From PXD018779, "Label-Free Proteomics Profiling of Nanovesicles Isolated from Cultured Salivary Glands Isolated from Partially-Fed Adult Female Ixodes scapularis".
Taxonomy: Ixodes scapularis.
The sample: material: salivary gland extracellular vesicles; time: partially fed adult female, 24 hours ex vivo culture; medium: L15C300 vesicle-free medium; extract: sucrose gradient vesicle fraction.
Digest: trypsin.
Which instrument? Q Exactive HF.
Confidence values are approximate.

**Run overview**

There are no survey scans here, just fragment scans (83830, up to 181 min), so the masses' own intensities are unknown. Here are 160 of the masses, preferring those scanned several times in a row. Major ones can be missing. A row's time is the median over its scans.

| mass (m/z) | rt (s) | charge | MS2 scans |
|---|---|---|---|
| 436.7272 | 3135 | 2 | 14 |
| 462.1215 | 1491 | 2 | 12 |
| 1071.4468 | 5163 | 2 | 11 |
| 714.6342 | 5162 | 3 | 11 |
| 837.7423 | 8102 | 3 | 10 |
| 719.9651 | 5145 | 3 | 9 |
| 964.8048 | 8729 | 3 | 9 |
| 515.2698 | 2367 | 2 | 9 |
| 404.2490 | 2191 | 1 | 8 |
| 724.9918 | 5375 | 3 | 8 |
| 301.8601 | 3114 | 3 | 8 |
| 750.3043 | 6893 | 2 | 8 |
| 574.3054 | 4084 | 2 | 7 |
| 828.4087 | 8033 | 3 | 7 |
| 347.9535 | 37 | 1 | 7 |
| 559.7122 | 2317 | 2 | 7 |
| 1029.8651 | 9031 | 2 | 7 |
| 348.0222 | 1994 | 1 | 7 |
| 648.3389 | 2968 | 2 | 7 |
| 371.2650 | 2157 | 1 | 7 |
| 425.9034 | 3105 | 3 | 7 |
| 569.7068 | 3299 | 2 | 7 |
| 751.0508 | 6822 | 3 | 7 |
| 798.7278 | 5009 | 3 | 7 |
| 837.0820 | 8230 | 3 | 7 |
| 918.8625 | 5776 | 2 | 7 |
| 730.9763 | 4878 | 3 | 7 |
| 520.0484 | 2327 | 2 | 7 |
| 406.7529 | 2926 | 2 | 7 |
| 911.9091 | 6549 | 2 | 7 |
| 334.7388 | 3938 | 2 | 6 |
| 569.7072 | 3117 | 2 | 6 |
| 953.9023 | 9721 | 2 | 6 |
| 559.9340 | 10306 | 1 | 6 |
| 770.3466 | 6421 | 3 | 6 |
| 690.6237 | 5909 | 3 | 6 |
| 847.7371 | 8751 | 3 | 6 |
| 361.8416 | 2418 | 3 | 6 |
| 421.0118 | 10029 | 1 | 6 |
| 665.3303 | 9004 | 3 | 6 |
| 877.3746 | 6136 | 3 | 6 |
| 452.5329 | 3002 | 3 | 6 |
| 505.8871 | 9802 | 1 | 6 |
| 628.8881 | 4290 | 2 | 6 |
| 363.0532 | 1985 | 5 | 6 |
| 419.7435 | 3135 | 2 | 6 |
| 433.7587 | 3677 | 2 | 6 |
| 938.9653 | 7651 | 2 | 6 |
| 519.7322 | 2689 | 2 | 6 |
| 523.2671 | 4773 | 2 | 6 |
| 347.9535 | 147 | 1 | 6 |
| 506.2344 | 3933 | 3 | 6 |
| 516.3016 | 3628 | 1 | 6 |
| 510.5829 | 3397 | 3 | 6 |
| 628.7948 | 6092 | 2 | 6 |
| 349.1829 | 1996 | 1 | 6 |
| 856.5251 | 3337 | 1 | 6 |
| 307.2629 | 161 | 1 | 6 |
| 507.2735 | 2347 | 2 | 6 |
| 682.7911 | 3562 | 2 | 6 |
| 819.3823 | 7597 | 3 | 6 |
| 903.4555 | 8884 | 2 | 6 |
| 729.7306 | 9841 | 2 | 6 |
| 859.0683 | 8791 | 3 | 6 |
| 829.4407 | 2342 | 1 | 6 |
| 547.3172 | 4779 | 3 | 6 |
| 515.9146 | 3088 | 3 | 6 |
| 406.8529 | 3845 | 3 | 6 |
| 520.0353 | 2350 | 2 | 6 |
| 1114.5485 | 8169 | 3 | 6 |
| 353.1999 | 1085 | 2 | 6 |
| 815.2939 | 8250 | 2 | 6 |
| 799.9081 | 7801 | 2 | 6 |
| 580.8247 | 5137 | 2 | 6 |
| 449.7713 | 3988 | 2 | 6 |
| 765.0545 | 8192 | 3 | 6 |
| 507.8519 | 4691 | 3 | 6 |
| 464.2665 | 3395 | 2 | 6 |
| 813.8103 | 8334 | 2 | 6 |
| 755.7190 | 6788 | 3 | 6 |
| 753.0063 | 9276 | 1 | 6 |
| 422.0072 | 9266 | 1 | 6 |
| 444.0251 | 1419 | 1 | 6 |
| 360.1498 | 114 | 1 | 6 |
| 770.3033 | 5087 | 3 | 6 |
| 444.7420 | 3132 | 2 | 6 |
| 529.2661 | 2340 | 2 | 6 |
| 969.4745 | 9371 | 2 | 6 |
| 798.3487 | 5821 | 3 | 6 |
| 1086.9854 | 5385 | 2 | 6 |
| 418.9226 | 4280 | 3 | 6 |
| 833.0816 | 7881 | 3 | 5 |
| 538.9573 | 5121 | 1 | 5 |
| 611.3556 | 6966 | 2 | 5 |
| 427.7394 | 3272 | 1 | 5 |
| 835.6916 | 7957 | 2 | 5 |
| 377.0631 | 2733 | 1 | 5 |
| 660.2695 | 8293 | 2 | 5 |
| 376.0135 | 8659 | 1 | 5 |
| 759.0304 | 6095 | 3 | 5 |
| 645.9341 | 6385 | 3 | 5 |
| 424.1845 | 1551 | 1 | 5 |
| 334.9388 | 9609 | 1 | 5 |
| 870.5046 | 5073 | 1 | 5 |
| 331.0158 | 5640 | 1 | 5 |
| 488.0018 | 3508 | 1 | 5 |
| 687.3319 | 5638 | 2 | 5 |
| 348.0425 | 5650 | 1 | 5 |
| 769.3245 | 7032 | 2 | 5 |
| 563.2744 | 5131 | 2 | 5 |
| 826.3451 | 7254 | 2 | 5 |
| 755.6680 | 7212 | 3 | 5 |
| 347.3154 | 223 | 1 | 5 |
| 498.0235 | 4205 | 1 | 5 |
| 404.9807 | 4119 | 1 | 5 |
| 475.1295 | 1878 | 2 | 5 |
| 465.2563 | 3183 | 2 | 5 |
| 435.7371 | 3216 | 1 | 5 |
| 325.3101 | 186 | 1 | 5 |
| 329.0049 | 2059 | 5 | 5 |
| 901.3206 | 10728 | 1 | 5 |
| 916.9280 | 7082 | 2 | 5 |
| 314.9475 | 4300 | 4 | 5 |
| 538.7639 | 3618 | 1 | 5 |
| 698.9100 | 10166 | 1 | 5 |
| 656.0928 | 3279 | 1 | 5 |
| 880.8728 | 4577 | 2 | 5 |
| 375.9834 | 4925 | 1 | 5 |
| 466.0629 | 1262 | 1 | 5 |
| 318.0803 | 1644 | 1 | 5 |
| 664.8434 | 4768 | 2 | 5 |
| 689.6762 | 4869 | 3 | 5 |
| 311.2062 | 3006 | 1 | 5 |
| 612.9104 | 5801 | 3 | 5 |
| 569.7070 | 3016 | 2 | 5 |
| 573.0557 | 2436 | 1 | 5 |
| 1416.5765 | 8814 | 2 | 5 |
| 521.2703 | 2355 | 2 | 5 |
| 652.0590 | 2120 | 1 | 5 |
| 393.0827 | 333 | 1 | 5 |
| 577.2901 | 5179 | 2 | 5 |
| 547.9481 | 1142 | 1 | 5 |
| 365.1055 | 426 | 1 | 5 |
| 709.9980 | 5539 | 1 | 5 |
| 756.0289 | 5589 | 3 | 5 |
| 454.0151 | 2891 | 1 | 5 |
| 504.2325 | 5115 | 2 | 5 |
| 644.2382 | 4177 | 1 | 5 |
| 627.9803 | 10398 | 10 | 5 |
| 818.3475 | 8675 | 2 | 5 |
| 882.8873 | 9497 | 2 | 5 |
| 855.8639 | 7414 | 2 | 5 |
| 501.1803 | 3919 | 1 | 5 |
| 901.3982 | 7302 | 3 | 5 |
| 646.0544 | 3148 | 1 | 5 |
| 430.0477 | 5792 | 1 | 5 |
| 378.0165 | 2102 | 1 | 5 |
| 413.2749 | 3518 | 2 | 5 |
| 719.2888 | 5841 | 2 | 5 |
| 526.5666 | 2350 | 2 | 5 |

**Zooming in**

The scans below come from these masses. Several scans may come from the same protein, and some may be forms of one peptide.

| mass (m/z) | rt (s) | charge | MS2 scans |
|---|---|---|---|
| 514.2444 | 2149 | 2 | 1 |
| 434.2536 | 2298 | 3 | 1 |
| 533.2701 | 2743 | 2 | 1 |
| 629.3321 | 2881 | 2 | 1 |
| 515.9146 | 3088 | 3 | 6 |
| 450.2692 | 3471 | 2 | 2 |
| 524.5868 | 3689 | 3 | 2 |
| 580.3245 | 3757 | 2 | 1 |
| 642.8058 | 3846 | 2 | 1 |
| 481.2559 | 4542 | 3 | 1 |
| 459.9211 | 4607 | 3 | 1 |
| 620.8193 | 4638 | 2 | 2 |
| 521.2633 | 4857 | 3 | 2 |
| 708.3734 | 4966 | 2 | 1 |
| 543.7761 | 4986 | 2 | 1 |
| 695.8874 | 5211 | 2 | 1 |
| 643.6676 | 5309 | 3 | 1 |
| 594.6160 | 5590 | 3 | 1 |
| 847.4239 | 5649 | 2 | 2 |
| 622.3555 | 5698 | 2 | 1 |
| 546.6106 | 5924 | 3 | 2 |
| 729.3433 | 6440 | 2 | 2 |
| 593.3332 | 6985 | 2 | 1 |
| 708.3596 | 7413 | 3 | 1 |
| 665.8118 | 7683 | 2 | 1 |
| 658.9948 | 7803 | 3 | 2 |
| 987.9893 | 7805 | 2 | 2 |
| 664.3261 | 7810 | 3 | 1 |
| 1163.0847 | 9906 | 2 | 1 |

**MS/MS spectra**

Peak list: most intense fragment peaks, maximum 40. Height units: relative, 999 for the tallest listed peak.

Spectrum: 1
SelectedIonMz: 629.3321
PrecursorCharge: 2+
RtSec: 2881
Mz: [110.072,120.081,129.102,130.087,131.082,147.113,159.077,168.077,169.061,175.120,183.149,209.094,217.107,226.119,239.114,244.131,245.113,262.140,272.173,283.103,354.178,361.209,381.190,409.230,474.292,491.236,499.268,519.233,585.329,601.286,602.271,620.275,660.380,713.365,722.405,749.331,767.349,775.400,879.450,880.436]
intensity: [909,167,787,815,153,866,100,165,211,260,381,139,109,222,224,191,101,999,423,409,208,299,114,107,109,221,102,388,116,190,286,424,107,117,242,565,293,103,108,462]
Candidates:
1. QGNVHTFLVDK 0.99
Peak labels:
- 110.072: imm H
- 120.081: imm F
- 129.102: y1-H2O
- 130.087: y1-NH3
- 147.113: y1
- 168.077: b2-H2O
- 169.061: b2-NH3
- 239.114: internal HT
- 244.131: y2-H2O
- 245.113: y2-NH3
- 262.140: y2
- 283.103: b3-NH3
- 361.209: y3
- 381.190: b4-H2O
- 474.292: y4
- 499.268: internal HTFL
- 519.233: b5-NH3
- 620.275: b6-NH3
- 722.405: y6
- 767.349: b7-NH3
- 879.450: b8-H2O
- 880.436: b8-NH3

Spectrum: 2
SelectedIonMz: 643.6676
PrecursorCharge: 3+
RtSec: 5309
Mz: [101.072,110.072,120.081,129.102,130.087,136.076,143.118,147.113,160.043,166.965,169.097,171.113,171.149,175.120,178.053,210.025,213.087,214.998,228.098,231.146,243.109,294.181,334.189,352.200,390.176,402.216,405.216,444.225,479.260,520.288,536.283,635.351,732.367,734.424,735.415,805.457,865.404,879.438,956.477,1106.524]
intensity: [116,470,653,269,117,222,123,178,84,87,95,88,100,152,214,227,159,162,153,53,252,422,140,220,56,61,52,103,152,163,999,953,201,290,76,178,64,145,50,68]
Candidates:
1. LTHPAPDFSGTAVVGGQFK 0.99
Peak labels:
- 101.072: imm Q
- 110.072: imm H
- 120.081: imm F
- 129.102: y1-H2O
- 130.087: y1-NH3
- 143.118: internal AV-CO
- 147.113: y1
- 169.097: internal PA
- 171.113: internal AV
- 213.087: internal PD
- 243.109: internal GGQ
- 294.181: y2
- 334.189: b3-H2O
- 352.200: b3
- 390.176: internal GGQF
- 405.216: y3-NH3
- 479.260: y4
- 520.288: b5
- 536.283: y5
- 635.351: y6
- 732.367: b7
- 734.424: y7
- 805.457: y8
- 879.438: b8
- 1106.524: b11-H2O

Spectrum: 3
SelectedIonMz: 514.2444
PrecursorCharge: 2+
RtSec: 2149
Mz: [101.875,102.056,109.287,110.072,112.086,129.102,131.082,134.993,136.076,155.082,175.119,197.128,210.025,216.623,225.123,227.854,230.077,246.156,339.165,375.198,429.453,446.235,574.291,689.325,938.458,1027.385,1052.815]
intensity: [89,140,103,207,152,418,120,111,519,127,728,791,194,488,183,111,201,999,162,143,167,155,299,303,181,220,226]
Candidates:
1. [Gln->pyro-Glu]-QLNDQAEAR 0.99
Peak labels:
- 102.056: imm E
- 112.086: imm R-NH3
- 175.119: y1
- 197.128: a2
- 225.123: b2
- 230.077: internal ND
- 246.156: y2
- 339.165: b3
- 375.198: y3
- 446.235: y4
- 574.291: y5
- 689.325: y6

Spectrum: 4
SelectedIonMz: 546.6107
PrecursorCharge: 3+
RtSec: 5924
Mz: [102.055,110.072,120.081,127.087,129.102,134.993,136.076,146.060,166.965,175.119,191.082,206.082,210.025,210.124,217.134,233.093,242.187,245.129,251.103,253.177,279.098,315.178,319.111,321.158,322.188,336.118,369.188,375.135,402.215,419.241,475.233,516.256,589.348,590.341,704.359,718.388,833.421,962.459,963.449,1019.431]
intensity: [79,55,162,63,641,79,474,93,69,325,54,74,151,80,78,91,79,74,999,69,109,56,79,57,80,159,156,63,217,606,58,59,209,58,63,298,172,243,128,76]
Candidates:
1. DYGVLKEDEGIPFR 0.99
Peak labels:
- 102.055: imm E
- 120.081: imm F
- 136.076: imm Y
- 175.119: y1
- 210.124: y3²⁺
- 217.134: internal PF-CO
- 242.187: internal LK
- 245.129: internal PF
- 251.103: a2
- 279.098: b2
- 322.188: y2
- 336.118: b3
- 402.215: y3-NH3
- 419.241: y3
- 589.348: y5
- 718.388: y6
- 833.421: y7
- 962.459: y8

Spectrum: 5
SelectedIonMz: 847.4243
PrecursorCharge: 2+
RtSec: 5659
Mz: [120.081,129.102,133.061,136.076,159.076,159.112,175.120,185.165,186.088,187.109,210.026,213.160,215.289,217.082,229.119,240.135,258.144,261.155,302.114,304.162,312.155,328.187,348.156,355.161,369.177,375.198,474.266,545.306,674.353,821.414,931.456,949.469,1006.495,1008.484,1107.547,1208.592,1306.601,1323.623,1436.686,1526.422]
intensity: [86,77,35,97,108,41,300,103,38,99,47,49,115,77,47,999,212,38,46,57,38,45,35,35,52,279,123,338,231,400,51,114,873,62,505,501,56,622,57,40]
Candidates:
1. ASVIDTTGQFEAVAER 0.99
Peak labels:
- 120.081: imm F
- 159.076: b2
- 159.112: internal SV-CO
- 175.120: y1
- 185.165: internal VI-CO
- 186.088: internal GQ
- 187.109: internal SV
- 213.160: internal VI
- 217.082: internal DT
- 229.119: internal ID
- 240.135: b3-H2O
- 258.144: b3
- 304.162: y2
- 328.187: internal VID
- 348.156: internal FEA
- 375.198: y3
- 474.266: y4
- 545.306: y5
- 674.353: y6
- 821.414: y7
- 931.456: y8-H2O
- 949.469: y8
- 1006.495: y9
- 1107.547: y10
- 1208.592: y11
- 1306.601: y12-NH3
- 1323.623: y12
- 1436.686: y13

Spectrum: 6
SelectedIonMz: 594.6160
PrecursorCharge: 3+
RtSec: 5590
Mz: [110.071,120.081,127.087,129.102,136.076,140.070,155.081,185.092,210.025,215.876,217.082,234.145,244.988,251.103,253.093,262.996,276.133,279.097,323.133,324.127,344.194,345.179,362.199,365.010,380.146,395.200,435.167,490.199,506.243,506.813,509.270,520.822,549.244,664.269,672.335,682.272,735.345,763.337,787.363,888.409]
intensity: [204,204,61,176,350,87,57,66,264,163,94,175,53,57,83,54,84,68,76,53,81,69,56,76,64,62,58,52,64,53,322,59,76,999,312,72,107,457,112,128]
Candidates:
1. ETQAHDVLTDYFQSK 0.99
Peak labels:
- 110.071: imm H
- 120.081: imm F
- 129.102: y1-H2O
- 136.076: imm Y
- 217.082: internal TD
- 234.145: y2
- 251.103: internal DY-CO
- 253.093: internal HD
- 276.133: internal FQ
- 279.097: internal DY
- 344.194: y3-H2O
- 345.179: y3-NH3
- 362.199: y3
- 380.146: internal TDY
- 509.270: y4
- 549.244: b5-H2O
- 664.269: b6-H2O
- 672.335: y5
- 682.272: b6
- 763.337: b7-H2O
- 787.363: y6
- 888.409: y7

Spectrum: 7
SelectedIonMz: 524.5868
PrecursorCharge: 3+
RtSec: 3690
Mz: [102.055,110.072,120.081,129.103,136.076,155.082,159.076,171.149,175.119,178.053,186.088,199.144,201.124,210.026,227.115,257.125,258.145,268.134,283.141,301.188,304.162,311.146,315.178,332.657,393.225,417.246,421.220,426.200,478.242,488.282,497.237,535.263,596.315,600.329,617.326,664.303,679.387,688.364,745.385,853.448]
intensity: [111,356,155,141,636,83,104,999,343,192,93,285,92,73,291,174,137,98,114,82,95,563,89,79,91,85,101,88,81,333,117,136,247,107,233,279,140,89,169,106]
Candidates:
1. [Acetyl]-VGGHAAEYGAEALER 0.70
Peak labels:
- 102.055: imm E
- 110.072: imm H
- 136.076: imm Y
- 175.119: y1
- 268.134: b6²⁺
- 304.162: y2
- 332.657: b7²⁺
- 417.246: y3
- 488.282: y4
- 535.263: b6
- 617.326: y5
- 664.303: b7
- 688.364: y6
- 745.385: y7

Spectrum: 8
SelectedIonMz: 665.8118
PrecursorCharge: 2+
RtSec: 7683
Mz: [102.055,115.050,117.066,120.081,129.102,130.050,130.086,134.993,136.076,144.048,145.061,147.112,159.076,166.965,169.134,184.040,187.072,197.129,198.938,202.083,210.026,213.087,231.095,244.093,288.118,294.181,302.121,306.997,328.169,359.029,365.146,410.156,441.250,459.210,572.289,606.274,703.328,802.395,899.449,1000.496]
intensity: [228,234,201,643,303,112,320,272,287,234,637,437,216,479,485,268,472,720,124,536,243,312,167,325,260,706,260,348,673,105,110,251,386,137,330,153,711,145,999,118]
Candidates:
1. SGGETPVMMFFK 0.99
Peak labels:
- 102.055: imm E
- 115.050: internal GG
- 117.066: a2
- 120.081: imm F
- 129.102: y1-H2O
- 130.086: y1-NH3
- 145.061: b2
- 147.112: y1
- 159.076: internal GE-CO
- 169.134: internal PV-CO
- 187.072: internal GE
- 197.129: internal PV
- 202.083: b3
- 213.087: internal ET-H2O
- 231.095: internal ET
- 244.093: internal GGE
- 288.118: internal GET
- 294.181: y2
- 328.169: internal PVM
- 410.156: internal MMF
- 441.250: y3
- 459.210: internal PVMM
- 572.289: y4
- 606.274: internal PVMMF
- 703.328: y5
- 802.395: y6
- 899.449: y7
- 1000.496: y8

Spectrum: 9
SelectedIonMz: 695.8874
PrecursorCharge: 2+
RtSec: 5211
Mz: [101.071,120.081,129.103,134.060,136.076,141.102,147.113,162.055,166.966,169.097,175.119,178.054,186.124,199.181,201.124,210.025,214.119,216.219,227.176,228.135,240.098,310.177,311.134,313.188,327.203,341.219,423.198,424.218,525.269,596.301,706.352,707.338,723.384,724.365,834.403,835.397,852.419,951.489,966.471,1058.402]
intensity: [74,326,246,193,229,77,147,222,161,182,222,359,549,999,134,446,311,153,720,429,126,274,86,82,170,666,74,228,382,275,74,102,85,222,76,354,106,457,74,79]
Candidates:
1. ILNVVQQATNYK 0.99
Peak labels:
- 101.071: imm Q
- 129.103: y1-H2O
- 136.076: imm Y
- 147.113: y1
- 186.124: internal NV-CO
- 199.181: a2
- 214.119: internal NV
- 227.176: b2
- 228.135: internal LN
- 310.177: y2
- 313.188: internal NVV
- 327.203: internal LNV
- 341.219: b3
- 424.218: y3
- 525.269: y4
- 596.301: y5
- 706.352: y6-H2O
- 707.338: y6-NH3
- 724.365: y6
- 834.403: y7-H2O
- 835.397: y7-NH3
- 852.419: y7
- 951.489: y8

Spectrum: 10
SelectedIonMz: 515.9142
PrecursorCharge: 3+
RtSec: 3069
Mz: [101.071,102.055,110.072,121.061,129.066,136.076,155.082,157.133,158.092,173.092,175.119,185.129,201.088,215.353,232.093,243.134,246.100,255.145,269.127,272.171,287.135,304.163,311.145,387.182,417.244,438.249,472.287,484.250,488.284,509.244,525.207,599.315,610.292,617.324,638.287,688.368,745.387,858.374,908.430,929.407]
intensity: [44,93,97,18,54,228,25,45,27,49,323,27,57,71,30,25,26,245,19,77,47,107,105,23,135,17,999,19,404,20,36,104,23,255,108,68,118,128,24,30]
Candidates:
1. VGGH[Oxidation]AAEYGAEALER 0.55
Peak labels:
- 101.071: internal GA-CO
- 102.055: imm E
- 110.072: imm H
- 129.066: internal GA
- 136.076: imm Y
- 157.133: internal AL-CO
- 158.092: y1-NH3
- 173.092: internal AE-CO
- 175.119: y1
- 185.129: internal AL
- 201.088: internal AE
- 243.134: internal LE
- 287.135: y2-NH3
- 304.163: y2
- 417.244: y3
- 488.284: y4
- 509.244: b6
- 599.315: y5-H2O
- 610.292: a7
- 617.324: y5
- 638.287: b7
- 688.368: y6
- 745.387: y7
- 858.374: b9
- 908.430: y8
- 929.407: b10

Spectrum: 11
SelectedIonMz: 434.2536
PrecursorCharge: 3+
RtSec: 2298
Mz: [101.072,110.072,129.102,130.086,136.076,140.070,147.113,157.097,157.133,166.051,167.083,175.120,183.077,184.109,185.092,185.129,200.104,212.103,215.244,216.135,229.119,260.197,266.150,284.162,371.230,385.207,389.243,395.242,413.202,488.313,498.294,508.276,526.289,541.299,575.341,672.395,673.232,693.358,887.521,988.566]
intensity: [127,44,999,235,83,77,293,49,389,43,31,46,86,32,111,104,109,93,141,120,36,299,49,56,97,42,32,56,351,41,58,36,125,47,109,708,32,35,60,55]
Candidates:
1. LAQTSKPSVELK 0.99
Peak labels:
- 101.072: imm Q
- 129.102: y1-H2O
- 130.086: y1-NH3
- 147.113: y1
- 157.097: internal PS-CO
- 157.133: a2
- 167.083: internal PS-H2O
- 185.092: internal PS
- 185.129: b2
- 200.104: internal AQ
- 216.135: internal SK
- 229.119: internal VE
- 260.197: y2
- 266.150: internal PSV-H2O
- 284.162: internal PSV
- 371.230: y3-H2O
- 389.243: y3
- 413.202: internal PSVE
- 488.313: y4
- 526.289: internal PSVEL
- 575.341: y5
- 672.395: y6
- 887.521: y8
- 988.566: y9

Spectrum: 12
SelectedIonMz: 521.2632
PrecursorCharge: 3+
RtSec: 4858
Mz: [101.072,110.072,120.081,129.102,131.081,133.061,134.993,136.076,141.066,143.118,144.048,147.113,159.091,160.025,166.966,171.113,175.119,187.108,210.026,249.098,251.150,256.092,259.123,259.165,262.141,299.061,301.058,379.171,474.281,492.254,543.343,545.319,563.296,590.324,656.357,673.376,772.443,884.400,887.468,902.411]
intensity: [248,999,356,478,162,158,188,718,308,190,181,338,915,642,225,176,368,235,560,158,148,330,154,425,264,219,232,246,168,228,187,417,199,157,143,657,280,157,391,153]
Candidates:
1. [Acetyl]-AQHLAHDSVWLDK 0.99
Peak labels:
- 101.072: imm Q
- 110.072: imm H
- 129.102: y1-H2O
- 147.113: y1
- 159.091: imm W
- 262.141: y2
- 379.171: b3
- 492.254: b4
- 563.296: b5
- 884.400: b8-H2O
- 902.411: b8

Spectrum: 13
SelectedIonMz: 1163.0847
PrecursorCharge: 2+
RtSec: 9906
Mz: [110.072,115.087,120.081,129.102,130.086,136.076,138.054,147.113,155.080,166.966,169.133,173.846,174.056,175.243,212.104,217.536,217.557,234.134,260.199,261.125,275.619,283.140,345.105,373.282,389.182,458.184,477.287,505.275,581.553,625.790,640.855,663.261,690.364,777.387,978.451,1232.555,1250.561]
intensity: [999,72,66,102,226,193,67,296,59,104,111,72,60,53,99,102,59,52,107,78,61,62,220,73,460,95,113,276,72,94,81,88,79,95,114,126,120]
Candidates: no peptide assigned

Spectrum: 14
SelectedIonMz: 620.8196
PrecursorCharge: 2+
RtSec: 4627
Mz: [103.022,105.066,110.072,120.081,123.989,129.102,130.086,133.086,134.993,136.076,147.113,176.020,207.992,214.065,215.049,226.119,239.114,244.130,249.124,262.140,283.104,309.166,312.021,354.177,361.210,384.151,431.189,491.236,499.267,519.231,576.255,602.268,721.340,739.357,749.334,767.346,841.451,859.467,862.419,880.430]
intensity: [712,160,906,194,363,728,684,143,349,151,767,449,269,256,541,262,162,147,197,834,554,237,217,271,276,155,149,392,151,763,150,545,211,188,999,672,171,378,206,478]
Compared with scan 1, the neutral mass is about 17.02 Da lighter. Shared peaks include that scan's y1, y2 and y3.
Candidates:
1. [Gln->pyro-Glu]-QGNVHTFLVDK 0.99
Peak labels:
- 110.072: imm H
- 120.081: imm F
- 129.102: y1-H2O
- 130.086: y1-NH3
- 147.113: y1
- 239.114: internal HT
- 244.130: y2-H2O
- 249.124: internal TF
- 262.140: y2
- 283.104: b3
- 361.210: y3
- 491.236: a5
- 499.267: internal HTFL
- 519.231: b5
- 602.268: b6-H2O
- 739.357: a7
- 749.334: b7-H2O
- 767.346: b7
- 841.451: y7-H2O
- 859.467: y7
- 862.419: b8-H2O
- 880.430: b8

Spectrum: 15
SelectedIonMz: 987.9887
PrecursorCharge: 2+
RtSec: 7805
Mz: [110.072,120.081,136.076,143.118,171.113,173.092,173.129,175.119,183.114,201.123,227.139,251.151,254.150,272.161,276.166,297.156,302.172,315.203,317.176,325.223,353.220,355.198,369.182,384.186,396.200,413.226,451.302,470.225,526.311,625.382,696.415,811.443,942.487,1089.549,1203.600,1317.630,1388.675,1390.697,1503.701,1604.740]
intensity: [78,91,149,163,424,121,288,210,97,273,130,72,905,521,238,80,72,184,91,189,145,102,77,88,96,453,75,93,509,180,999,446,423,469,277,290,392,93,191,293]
Candidates:
1. VATVTDANNFMDAVLHTR 0.99
Peak labels:
- 110.072: imm H
- 120.081: imm F
- 143.118: a2
- 171.113: b2
- 173.092: internal AT
- 173.129: internal TV-CO
- 175.119: y1
- 183.114: internal TV-H2O
- 201.123: internal TV
- 251.151: internal LH
- 254.150: b3-H2O
- 272.161: b3
- 276.166: y2
- 302.172: internal TVT
- 353.220: b4-H2O
- 396.200: y3-NH3
- 413.226: y3
- 526.311: y4
- 625.382: y5
- 696.415: y6
- 811.443: y7
- 942.487: y8
- 1089.549: y9
- 1203.600: y10
- 1317.630: y11
- 1388.675: y12
- 1503.701: y13
- 1604.740: y14

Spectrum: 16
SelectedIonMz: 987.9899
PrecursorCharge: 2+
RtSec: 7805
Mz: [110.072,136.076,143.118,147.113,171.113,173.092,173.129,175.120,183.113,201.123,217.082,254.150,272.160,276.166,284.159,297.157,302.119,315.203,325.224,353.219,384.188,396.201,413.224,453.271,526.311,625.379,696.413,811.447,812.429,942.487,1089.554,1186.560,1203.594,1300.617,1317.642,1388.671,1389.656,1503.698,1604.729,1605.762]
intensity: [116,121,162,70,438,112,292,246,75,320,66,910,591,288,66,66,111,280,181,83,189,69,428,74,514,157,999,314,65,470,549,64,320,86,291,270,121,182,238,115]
The same precursor as scan 15 and at about the same time. The peaks in common include that scan's y7, y8, y9, y10, y11, y12, y13 and y14.
Candidates:
1. VATVTDANNFMDAVLHTR 0.99
Peak labels:
- 110.072: imm H
- 143.118: a2
- 171.113: b2
- 173.092: internal AT
- 173.129: internal TV-CO
- 175.120: y1
- 183.113: internal TV-H2O
- 201.123: internal TV
- 217.082: internal TD
- 254.150: b3-H2O
- 272.160: b3
- 276.166: y2
- 353.219: b4-H2O
- 396.201: y3-NH3
- 413.224: y3
- 526.311: y4
- 625.379: y5
- 696.413: y6
- 811.447: y7
- 942.487: y8
- 1089.554: y9
- 1186.560: y10-NH3
- 1203.594: y10
- 1300.617: y11-NH3
- 1317.642: y11
- 1388.671: y12
- 1503.698: y13
- 1604.729: y14

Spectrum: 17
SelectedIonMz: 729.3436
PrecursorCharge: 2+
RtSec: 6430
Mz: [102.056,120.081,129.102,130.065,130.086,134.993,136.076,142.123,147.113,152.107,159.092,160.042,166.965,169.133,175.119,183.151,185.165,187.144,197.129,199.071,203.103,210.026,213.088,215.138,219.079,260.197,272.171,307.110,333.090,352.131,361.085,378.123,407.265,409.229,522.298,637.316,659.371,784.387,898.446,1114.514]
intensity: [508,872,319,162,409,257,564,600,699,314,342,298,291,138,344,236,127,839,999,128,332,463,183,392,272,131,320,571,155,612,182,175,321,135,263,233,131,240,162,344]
Candidates:
1. LTESENFDDFLK 0.99
Peak labels:
- 102.056: imm E
- 120.081: imm F
- 129.102: y1-H2O
- 130.086: y1-NH3
- 147.113: y1
- 187.144: a2
- 197.129: b2-H2O
- 215.138: b2
- 260.197: y2
- 407.265: y3
- 522.298: y4
- 637.316: y5
- 784.387: y6
- 1114.514: y9

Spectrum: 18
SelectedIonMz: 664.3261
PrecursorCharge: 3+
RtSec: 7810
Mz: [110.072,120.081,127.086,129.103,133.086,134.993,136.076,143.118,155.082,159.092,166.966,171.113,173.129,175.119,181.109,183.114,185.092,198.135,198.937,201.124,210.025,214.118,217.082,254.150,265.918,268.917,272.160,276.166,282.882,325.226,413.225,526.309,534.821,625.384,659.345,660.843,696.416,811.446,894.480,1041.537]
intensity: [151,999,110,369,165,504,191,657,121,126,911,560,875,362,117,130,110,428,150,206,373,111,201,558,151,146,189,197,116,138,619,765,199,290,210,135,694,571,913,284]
Relative to scan 16, this peptide measures about 15.99 Da heavier. Recurring here: that scan's b3, y1, y2, y3, y4, y5, y6 and y7.
Candidates:
1. VATVTDANNFM[Oxidation]DAVLHTR 0.99
Peak labels:
- 110.072: imm H
- 120.081: imm F
- 143.118: a2
- 171.113: b2
- 173.129: internal TV-CO
- 175.119: y1
- 183.114: internal TV-H2O
- 201.124: internal TV
- 217.082: internal TD
- 254.150: b3-H2O
- 272.160: b3
- 276.166: y2
- 413.225: y3
- 526.309: y4
- 625.384: y5
- 696.416: y6
- 811.446: y7
- 894.480: y8-CH4SO

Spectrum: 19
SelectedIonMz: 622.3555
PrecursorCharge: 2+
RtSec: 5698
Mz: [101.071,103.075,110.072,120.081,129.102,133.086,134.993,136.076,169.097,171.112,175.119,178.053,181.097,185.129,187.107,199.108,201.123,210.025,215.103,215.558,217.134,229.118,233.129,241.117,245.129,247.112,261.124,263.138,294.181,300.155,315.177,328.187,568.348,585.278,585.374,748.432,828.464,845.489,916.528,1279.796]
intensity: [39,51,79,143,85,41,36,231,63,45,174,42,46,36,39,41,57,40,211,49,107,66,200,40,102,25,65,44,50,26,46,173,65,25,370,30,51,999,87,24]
Candidates:
1. VDLAPYPTIVR 0.99
Peak labels:
- 136.076: imm Y
- 169.097: internal AP
- 171.112: internal PT-CO
- 175.119: y1
- 181.097: internal PT-H2O
- 185.129: internal LA
- 187.107: a2
- 199.108: internal PT
- 201.123: internal DL-CO
- 215.103: b2
- 229.118: internal DL
- 233.129: internal PY-CO
- 261.124: internal PY
- 300.155: internal DLA
- 328.187: b3
- 568.348: y5-NH3
- 585.374: y5
- 748.432: y6
- 828.464: y7-NH3
- 845.489: y7
- 916.528: y8

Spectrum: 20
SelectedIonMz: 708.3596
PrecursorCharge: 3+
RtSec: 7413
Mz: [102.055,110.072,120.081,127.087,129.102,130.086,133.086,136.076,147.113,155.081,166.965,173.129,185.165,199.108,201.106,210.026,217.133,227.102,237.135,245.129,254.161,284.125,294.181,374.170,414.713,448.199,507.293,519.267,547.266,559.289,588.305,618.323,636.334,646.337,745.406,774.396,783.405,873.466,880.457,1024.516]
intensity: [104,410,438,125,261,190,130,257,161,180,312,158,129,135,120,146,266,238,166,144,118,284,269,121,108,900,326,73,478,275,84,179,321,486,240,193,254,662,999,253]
Candidates:
1. YFHVVVAGPEGSPFEGGVFK 0.99
Peak labels:
- 102.055: imm E
- 110.072: imm H
- 120.081: imm F
- 127.087: internal GP-CO
- 129.102: y1-H2O
- 130.086: y1-NH3
- 136.076: imm Y
- 147.113: y1
- 155.081: internal GP
- 199.108: internal PE-CO
- 217.133: internal PF-CO
- 227.102: internal PE
- 237.135: internal HV
- 245.129: internal PF
- 284.125: internal GPE
- 294.181: y2
- 374.170: internal PFE
- 448.199: b3
- 507.293: y5
- 547.266: b4
- 618.323: y6-H2O
- 636.334: y6
- 646.337: b5
- 745.406: b6
- 783.405: y7
- 873.466: b8
- 880.457: y8
- 1024.516: y10

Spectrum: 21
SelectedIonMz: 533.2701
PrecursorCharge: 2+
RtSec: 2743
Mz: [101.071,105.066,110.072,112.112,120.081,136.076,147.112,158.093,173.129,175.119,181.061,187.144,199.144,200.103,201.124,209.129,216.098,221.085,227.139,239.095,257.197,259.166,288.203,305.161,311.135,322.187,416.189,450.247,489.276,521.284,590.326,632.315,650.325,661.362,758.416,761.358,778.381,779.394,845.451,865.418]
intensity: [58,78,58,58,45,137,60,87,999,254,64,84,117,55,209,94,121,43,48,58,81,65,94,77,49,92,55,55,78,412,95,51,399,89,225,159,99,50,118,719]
Candidates:
1. SLSQEAQFR 0.99
Peak labels:
- 101.071: imm Q
- 120.081: imm F
- 158.093: y1-NH3
- 173.129: a2
- 175.119: y1
- 200.103: internal AQ
- 201.124: b2
- 216.098: internal SQ
- 305.161: y2-NH3
- 322.187: y2
- 450.247: y3
- 521.284: y4
- 632.315: y5-H2O
- 650.325: y5
- 761.358: y6-NH3
- 778.381: y6
- 865.418: y7

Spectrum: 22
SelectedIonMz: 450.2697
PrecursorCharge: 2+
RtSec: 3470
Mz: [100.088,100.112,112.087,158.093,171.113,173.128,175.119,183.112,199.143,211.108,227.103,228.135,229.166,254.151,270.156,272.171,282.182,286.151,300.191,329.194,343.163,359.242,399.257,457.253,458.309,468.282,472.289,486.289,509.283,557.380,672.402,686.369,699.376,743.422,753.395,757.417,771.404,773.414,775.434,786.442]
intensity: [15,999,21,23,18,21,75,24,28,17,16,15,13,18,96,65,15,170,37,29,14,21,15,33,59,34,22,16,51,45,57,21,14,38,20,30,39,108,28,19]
Candidates:
1. LNDVVAIR 0.90
Peak labels:
- 112.087: imm R-NH3
- 158.093: y1-NH3
- 175.119: y1
- 211.108: b2-NH3
- 228.135: b2
- 343.163: b3
- 359.242: y3
- 458.309: y4
- 557.380: y5
- 672.402: y6
- 786.442: y7

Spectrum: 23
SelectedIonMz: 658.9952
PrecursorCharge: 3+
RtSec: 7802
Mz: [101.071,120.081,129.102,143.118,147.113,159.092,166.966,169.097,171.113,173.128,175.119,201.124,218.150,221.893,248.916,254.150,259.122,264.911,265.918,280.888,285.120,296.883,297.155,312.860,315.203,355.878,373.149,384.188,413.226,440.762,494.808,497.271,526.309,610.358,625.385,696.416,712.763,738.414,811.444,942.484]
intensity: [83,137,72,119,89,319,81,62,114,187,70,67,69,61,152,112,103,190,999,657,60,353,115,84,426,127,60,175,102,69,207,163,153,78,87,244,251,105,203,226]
The same neutral mass as scan 15, at another charge and at about the same time. The peaks in common include that scan's b2, y1, y3, y4, y5, y6, y7 and y8.
Candidates:
1. VATVTDANNFMDAVLHTR 0.90
Peak labels:
- 120.081: imm F
- 143.118: a2
- 171.113: b2
- 175.119: y1
- 254.150: b3-H2O
- 413.226: y3
- 526.309: y4
- 625.385: y5
- 696.416: y6
- 811.444: y7
- 942.484: y8

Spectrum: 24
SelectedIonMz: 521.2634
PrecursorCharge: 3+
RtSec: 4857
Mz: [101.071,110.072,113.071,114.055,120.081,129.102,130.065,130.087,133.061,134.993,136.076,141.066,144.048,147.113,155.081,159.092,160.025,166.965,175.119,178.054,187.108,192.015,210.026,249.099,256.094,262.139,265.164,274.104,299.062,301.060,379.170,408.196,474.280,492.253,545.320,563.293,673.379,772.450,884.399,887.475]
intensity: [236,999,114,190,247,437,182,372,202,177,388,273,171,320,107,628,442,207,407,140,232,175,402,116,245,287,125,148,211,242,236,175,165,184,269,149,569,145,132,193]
Same precursor as scan 12 and at about the same time. Recurring here: scan 12's b3, b4, b5, y1 and y2.
Candidates:
1. [Acetyl]-AQHLAHDSVWLDK 0.99
Peak labels:
- 101.071: imm Q
- 110.072: imm H
- 114.055: b1
- 129.102: y1-H2O
- 130.087: y1-NH3
- 147.113: y1
- 159.092: imm W
- 262.139: y2
- 379.170: b3
- 408.196: b7²⁺
- 492.253: b4
- 563.293: b5
- 884.399: b8-H2O

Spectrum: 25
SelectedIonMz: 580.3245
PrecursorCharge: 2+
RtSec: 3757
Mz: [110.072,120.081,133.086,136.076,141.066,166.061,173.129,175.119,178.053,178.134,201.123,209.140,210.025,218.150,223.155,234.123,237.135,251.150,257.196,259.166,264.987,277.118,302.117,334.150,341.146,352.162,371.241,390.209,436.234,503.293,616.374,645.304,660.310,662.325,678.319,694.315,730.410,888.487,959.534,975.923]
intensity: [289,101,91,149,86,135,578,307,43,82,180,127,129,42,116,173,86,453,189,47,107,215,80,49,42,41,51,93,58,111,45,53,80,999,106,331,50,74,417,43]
Candidates:
1. TVAGTNILTNR 0.99
Peak labels:
- 173.129: a2
- 175.119: y1
- 201.123: b2
- 390.209: y3
- 436.234: y8-NH3²⁺
- 503.293: y4
- 616.374: y5
- 730.410: y6
- 888.487: y8
- 959.534: y9

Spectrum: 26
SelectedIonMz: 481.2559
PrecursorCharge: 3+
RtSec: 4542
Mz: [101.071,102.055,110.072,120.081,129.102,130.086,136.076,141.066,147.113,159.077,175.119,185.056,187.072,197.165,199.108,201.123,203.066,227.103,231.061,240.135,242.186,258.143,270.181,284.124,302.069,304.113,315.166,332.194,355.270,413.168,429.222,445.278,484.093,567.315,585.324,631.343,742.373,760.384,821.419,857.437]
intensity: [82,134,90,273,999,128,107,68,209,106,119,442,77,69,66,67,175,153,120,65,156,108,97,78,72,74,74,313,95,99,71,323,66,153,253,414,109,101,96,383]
Candidates:
1. DDLKLPEGELGQK 0.99
Peak labels:
- 101.071: imm Q
- 102.055: imm E
- 129.102: y1-H2O
- 130.086: y1-NH3
- 147.113: y1
- 159.077: internal EG-CO
- 187.072: internal EG
- 199.108: internal PE-CO
- 203.066: a2
- 227.103: internal PE
- 231.061: b2
- 242.186: internal LK
- 258.143: y2-NH3
- 284.124: internal PEG
- 315.166: y3-NH3
- 332.194: y3
- 355.270: internal LKL
- 413.168: internal PEGE
- 429.222: y8²⁺
- 445.278: y4
- 567.315: b5-H2O
- 585.324: b5
- 631.343: y6
- 742.373: y7-H2O
- 760.384: y7
- 857.437: y8

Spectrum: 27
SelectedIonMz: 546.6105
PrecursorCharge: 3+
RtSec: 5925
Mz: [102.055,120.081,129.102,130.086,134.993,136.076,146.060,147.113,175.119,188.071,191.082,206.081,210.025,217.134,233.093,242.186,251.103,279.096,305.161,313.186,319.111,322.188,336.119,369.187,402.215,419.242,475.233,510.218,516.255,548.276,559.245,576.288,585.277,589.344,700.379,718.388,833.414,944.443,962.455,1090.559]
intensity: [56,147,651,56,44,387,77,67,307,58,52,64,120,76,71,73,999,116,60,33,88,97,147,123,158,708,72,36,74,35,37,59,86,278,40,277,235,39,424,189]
The same precursor as scan 4 and at about the same time. Recurring here: scan 4's b3, y1, y2, y3, y5, y6, y7 and y8.
Candidates:
1. DYGVLKEDEGIPFR 0.99
Peak labels:
- 102.055: imm E
- 120.081: imm F
- 136.076: imm Y
- 175.119: y1
- 242.186: internal LK
- 251.103: a2
- 279.096: b2
- 305.161: y2-NH3
- 322.188: y2
- 336.119: b3
- 402.215: y3-NH3
- 419.242: y3
- 548.276: b5
- 589.344: y5
- 700.379: y6-H2O
- 718.388: y6
- 833.414: y7
- 944.443: y8-H2O
- 962.455: y8
- 1090.559: y9

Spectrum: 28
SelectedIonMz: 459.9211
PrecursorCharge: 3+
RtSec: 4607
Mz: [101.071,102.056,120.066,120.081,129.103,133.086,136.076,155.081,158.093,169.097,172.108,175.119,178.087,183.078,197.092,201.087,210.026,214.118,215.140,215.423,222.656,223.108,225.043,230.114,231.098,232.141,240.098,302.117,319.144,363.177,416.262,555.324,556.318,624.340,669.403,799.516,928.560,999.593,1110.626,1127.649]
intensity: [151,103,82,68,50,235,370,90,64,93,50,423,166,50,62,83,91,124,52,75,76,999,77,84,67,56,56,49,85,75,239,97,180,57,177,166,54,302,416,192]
Candidates:
1. SYQAEIIELRR 0.99
Peak labels:
- 101.071: imm Q
- 102.056: imm E
- 136.076: imm Y
- 158.093: y1-NH3
- 175.119: y1
- 183.078: internal AE-H2O
- 201.087: internal AE
- 222.656: y3²⁺
- 223.108: a2
- 555.324: y9-H2O²⁺
- 556.318: y4-NH3
- 669.403: y5-NH3
- 799.516: y6
- 928.560: y7
- 999.593: y8
- 1110.626: y9-NH3
- 1127.649: y9

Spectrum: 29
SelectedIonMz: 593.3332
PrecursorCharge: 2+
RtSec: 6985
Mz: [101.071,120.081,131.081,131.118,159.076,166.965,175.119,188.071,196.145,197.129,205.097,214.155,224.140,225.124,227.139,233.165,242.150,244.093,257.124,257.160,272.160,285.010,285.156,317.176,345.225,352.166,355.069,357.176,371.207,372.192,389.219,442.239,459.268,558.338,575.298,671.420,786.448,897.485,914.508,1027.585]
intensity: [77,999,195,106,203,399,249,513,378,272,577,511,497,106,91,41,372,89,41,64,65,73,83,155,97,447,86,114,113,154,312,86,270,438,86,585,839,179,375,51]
Candidates:
1. SALQDIVNAVR 0.99
Peak labels:
- 101.071: imm Q
- 131.081: a2
- 159.076: b2
- 175.119: y1
- 257.160: y2-NH3
- 272.160: b3
- 285.156: internal VNA
- 345.225: y3
- 357.176: internal LQD
- 442.239: y4-NH3
- 459.268: y4
- 558.338: y5
- 671.420: y6
- 786.448: y7
- 897.485: y8-NH3
- 914.508: y8
- 1027.585: y9

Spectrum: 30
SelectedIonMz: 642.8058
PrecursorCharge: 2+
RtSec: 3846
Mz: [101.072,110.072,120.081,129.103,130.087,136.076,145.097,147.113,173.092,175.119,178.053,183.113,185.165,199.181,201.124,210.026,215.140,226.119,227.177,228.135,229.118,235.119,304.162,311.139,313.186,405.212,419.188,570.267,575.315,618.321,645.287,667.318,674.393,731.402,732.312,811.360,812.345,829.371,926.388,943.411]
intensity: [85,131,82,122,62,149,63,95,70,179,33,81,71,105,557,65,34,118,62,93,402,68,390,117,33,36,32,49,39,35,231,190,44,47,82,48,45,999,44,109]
Candidates:
1. DLLNPSPEDER 0.99
Peak labels:
- 175.119: y1
- 199.181: internal LL-CO
- 201.124: a2
- 227.177: internal LL
- 228.135: internal LN
- 229.118: b2
- 304.162: y2
- 419.188: y3
- 645.287: y5
- 732.312: y6
- 811.360: y7-H2O
- 812.345: y7-NH3
- 829.371: y7
- 926.388: y8-NH3
- 943.411: y8

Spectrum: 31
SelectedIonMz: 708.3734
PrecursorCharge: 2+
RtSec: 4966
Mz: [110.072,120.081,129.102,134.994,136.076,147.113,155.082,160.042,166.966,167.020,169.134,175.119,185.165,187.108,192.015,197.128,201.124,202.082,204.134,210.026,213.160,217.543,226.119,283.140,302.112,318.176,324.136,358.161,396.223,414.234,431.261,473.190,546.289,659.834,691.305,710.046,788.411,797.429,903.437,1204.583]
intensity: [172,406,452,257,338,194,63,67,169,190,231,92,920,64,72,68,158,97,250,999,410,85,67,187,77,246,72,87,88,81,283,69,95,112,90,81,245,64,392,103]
Candidates:
1. IVNSVDIEDLGNK 0.98
Peak labels:
- 129.102: y1-H2O
- 147.113: y1
- 185.165: a2
- 213.160: b2
- 318.176: y3
- 358.161: internal DIE
- 396.223: b4-H2O
- 414.234: b4
- 431.261: y4
- 473.190: internal DIED
- 546.289: y5
- 788.411: y7
- 903.437: y8

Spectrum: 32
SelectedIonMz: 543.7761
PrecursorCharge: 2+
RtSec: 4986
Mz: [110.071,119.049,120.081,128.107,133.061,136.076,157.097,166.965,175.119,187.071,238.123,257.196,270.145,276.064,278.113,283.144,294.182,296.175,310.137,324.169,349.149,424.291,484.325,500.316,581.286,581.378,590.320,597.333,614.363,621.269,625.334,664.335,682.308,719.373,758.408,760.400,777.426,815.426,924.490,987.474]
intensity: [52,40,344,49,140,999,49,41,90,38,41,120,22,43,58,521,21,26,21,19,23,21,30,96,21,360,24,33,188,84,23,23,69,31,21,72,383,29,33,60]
Candidates:
1. VGDCMPPVLR 0.90
Peak labels:
- 157.097: b2
- 175.119: y1
- 484.325: y4
- 581.378: y5
- 815.426: y7
- 987.474: y9

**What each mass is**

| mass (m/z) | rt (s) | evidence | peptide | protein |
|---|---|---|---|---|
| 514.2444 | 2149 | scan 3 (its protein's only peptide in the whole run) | [Gln->pyro-Glu]-QLNDQAEAR | Ribosomal protein L19 (A0A4D5S2H0) (rests on one peptide) |
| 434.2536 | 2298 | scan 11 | LAQTSKPSVELK | Fatty acid-binding protein (B7QMW0) |
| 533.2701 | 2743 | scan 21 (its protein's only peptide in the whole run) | SLSQEAQFR | Putative conserved secreted protein (A0A4D5RMX9) (rests on one peptide) |
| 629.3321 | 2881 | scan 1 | QGNVHTFLVDK | Salivary anticoagulant protein P23 (F6KSY2) |
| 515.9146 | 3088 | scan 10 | VGGH[Oxidation]AAEYGAEALER (uncertain) | - |
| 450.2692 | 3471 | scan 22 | LNDVVAIR | Fatty acid-binding protein (B7QMW0) |
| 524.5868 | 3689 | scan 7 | [Acetyl]-VGGHAAEYGAEALER (uncertain) | - |
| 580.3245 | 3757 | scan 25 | TVAGTNILTNR | Salivary anticoagulant protein P23 (F6KSY2) |
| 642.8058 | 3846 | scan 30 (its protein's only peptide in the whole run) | DLLNPSPEDER | 40S ribosomal protein S27 (B7QDB3) (rests on one peptide) |
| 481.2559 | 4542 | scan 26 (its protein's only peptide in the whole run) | DDLKLPEGELGQK | Eukaryotic translation initiation factor 5A (Q4PM51) (rests on one peptide) |
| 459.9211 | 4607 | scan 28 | SYQAEIIELRR | - |
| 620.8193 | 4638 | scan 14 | [Gln->pyro-Glu]-QGNVHTFLVDK | Salivary anticoagulant protein P23 (F6KSY2) |
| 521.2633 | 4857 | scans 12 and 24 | [Acetyl]-AQHLAHDSVWLDK | Elongation factor 1 beta/delta chain, putative (B7QA72) |
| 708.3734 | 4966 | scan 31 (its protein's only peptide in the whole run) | IVNSVDIEDLGNK | CDGSH iron sulfur domain-containing protein, putative (B7Q9K4) (rests on one peptide) |
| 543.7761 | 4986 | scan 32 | VGDCMPPVLR | Salivary anticoagulant protein P23 (F6KSY2) |
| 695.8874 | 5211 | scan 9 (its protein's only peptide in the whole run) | ILNVVQQATNYK | H/ACA ribonucleoprotein complex subunit 2 (B7PPV3) (rests on one peptide) |
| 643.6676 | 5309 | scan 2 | LTHPAPDFSGTAVVGGQFK | thioredoxin-dependent peroxiredoxin (B7Q8W6) |
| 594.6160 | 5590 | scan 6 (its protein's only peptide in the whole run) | ETQAHDVLTDYFQSK | 40S ribosomal protein S12 (Q4PM65) (rests on one peptide) |
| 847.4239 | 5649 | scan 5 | ASVIDTTGQFEAVAER | Salivary anticoagulant protein P23 (F6KSY2) |
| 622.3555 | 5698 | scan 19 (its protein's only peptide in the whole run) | VDLAPYPTIVR | Glutathione S-transferase, putative (B7QMI2) (rests on one peptide) |
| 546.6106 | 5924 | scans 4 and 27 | DYGVLKEDEGIPFR | thioredoxin-dependent peroxiredoxin (B7Q8W6) |
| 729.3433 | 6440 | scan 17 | LTESENFDDFLK | Fatty acid-binding protein (B7QMW0) |
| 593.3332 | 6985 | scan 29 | SALQDIVNAVR | Elongation factor 1 beta/delta chain, putative (B7QA72) |
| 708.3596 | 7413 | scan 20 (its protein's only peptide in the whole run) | YFHVVVAGPEGSPFEGGVFK | Ubiquitin protein ligase, putative (B7PKK7) (rests on one peptide) |
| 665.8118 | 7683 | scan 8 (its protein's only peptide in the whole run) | SGGETPVMMFFK | Translationally-controlled tumor protein homolog (A0A4D5RAI9) (rests on one peptide) |
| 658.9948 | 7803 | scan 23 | VATVTDANNFMDAVLHTR | Salivary anticoagulant protein P23 (F6KSY2) |
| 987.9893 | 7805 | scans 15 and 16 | VATVTDANNFMDAVLHTR | Salivary anticoagulant protein P23 (F6KSY2) |
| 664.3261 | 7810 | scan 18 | VATVTDANNFM[Oxidation]DAVLHTR | Salivary anticoagulant protein P23 (F6KSY2) |
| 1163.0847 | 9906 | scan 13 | unknown | - |

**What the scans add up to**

- Scans 1, 5, 14, 15, 16, 18, 23, 25 and 32: 5 peptides of Salivary anticoagulant protein P23 (F6KSY2). These scans cover residues 18-35, 58-68, 89-98, 137-152 and 155-165 of its 222 residues.
- Scans 2, 4 and 27: 2 peptides of thioredoxin-dependent peroxiredoxin (IscW_ISCW010532, B7Q8W6). These scans cover residues 32-50 and 138-151 of its 221 residues.
- Scans 11, 17 and 22: 3 peptides of Fatty acid-binding protein (8043635, B7QMW0). These scans cover residues 11-22, 33-44 and 119-126 of its 132 residues.
- Scans 12, 24 and 29: 2 peptides of Elongation factor 1 beta/delta chain, putative (8038199, B7QA72). These scans cover residues 2-14 and 90-100 of its 266 residues.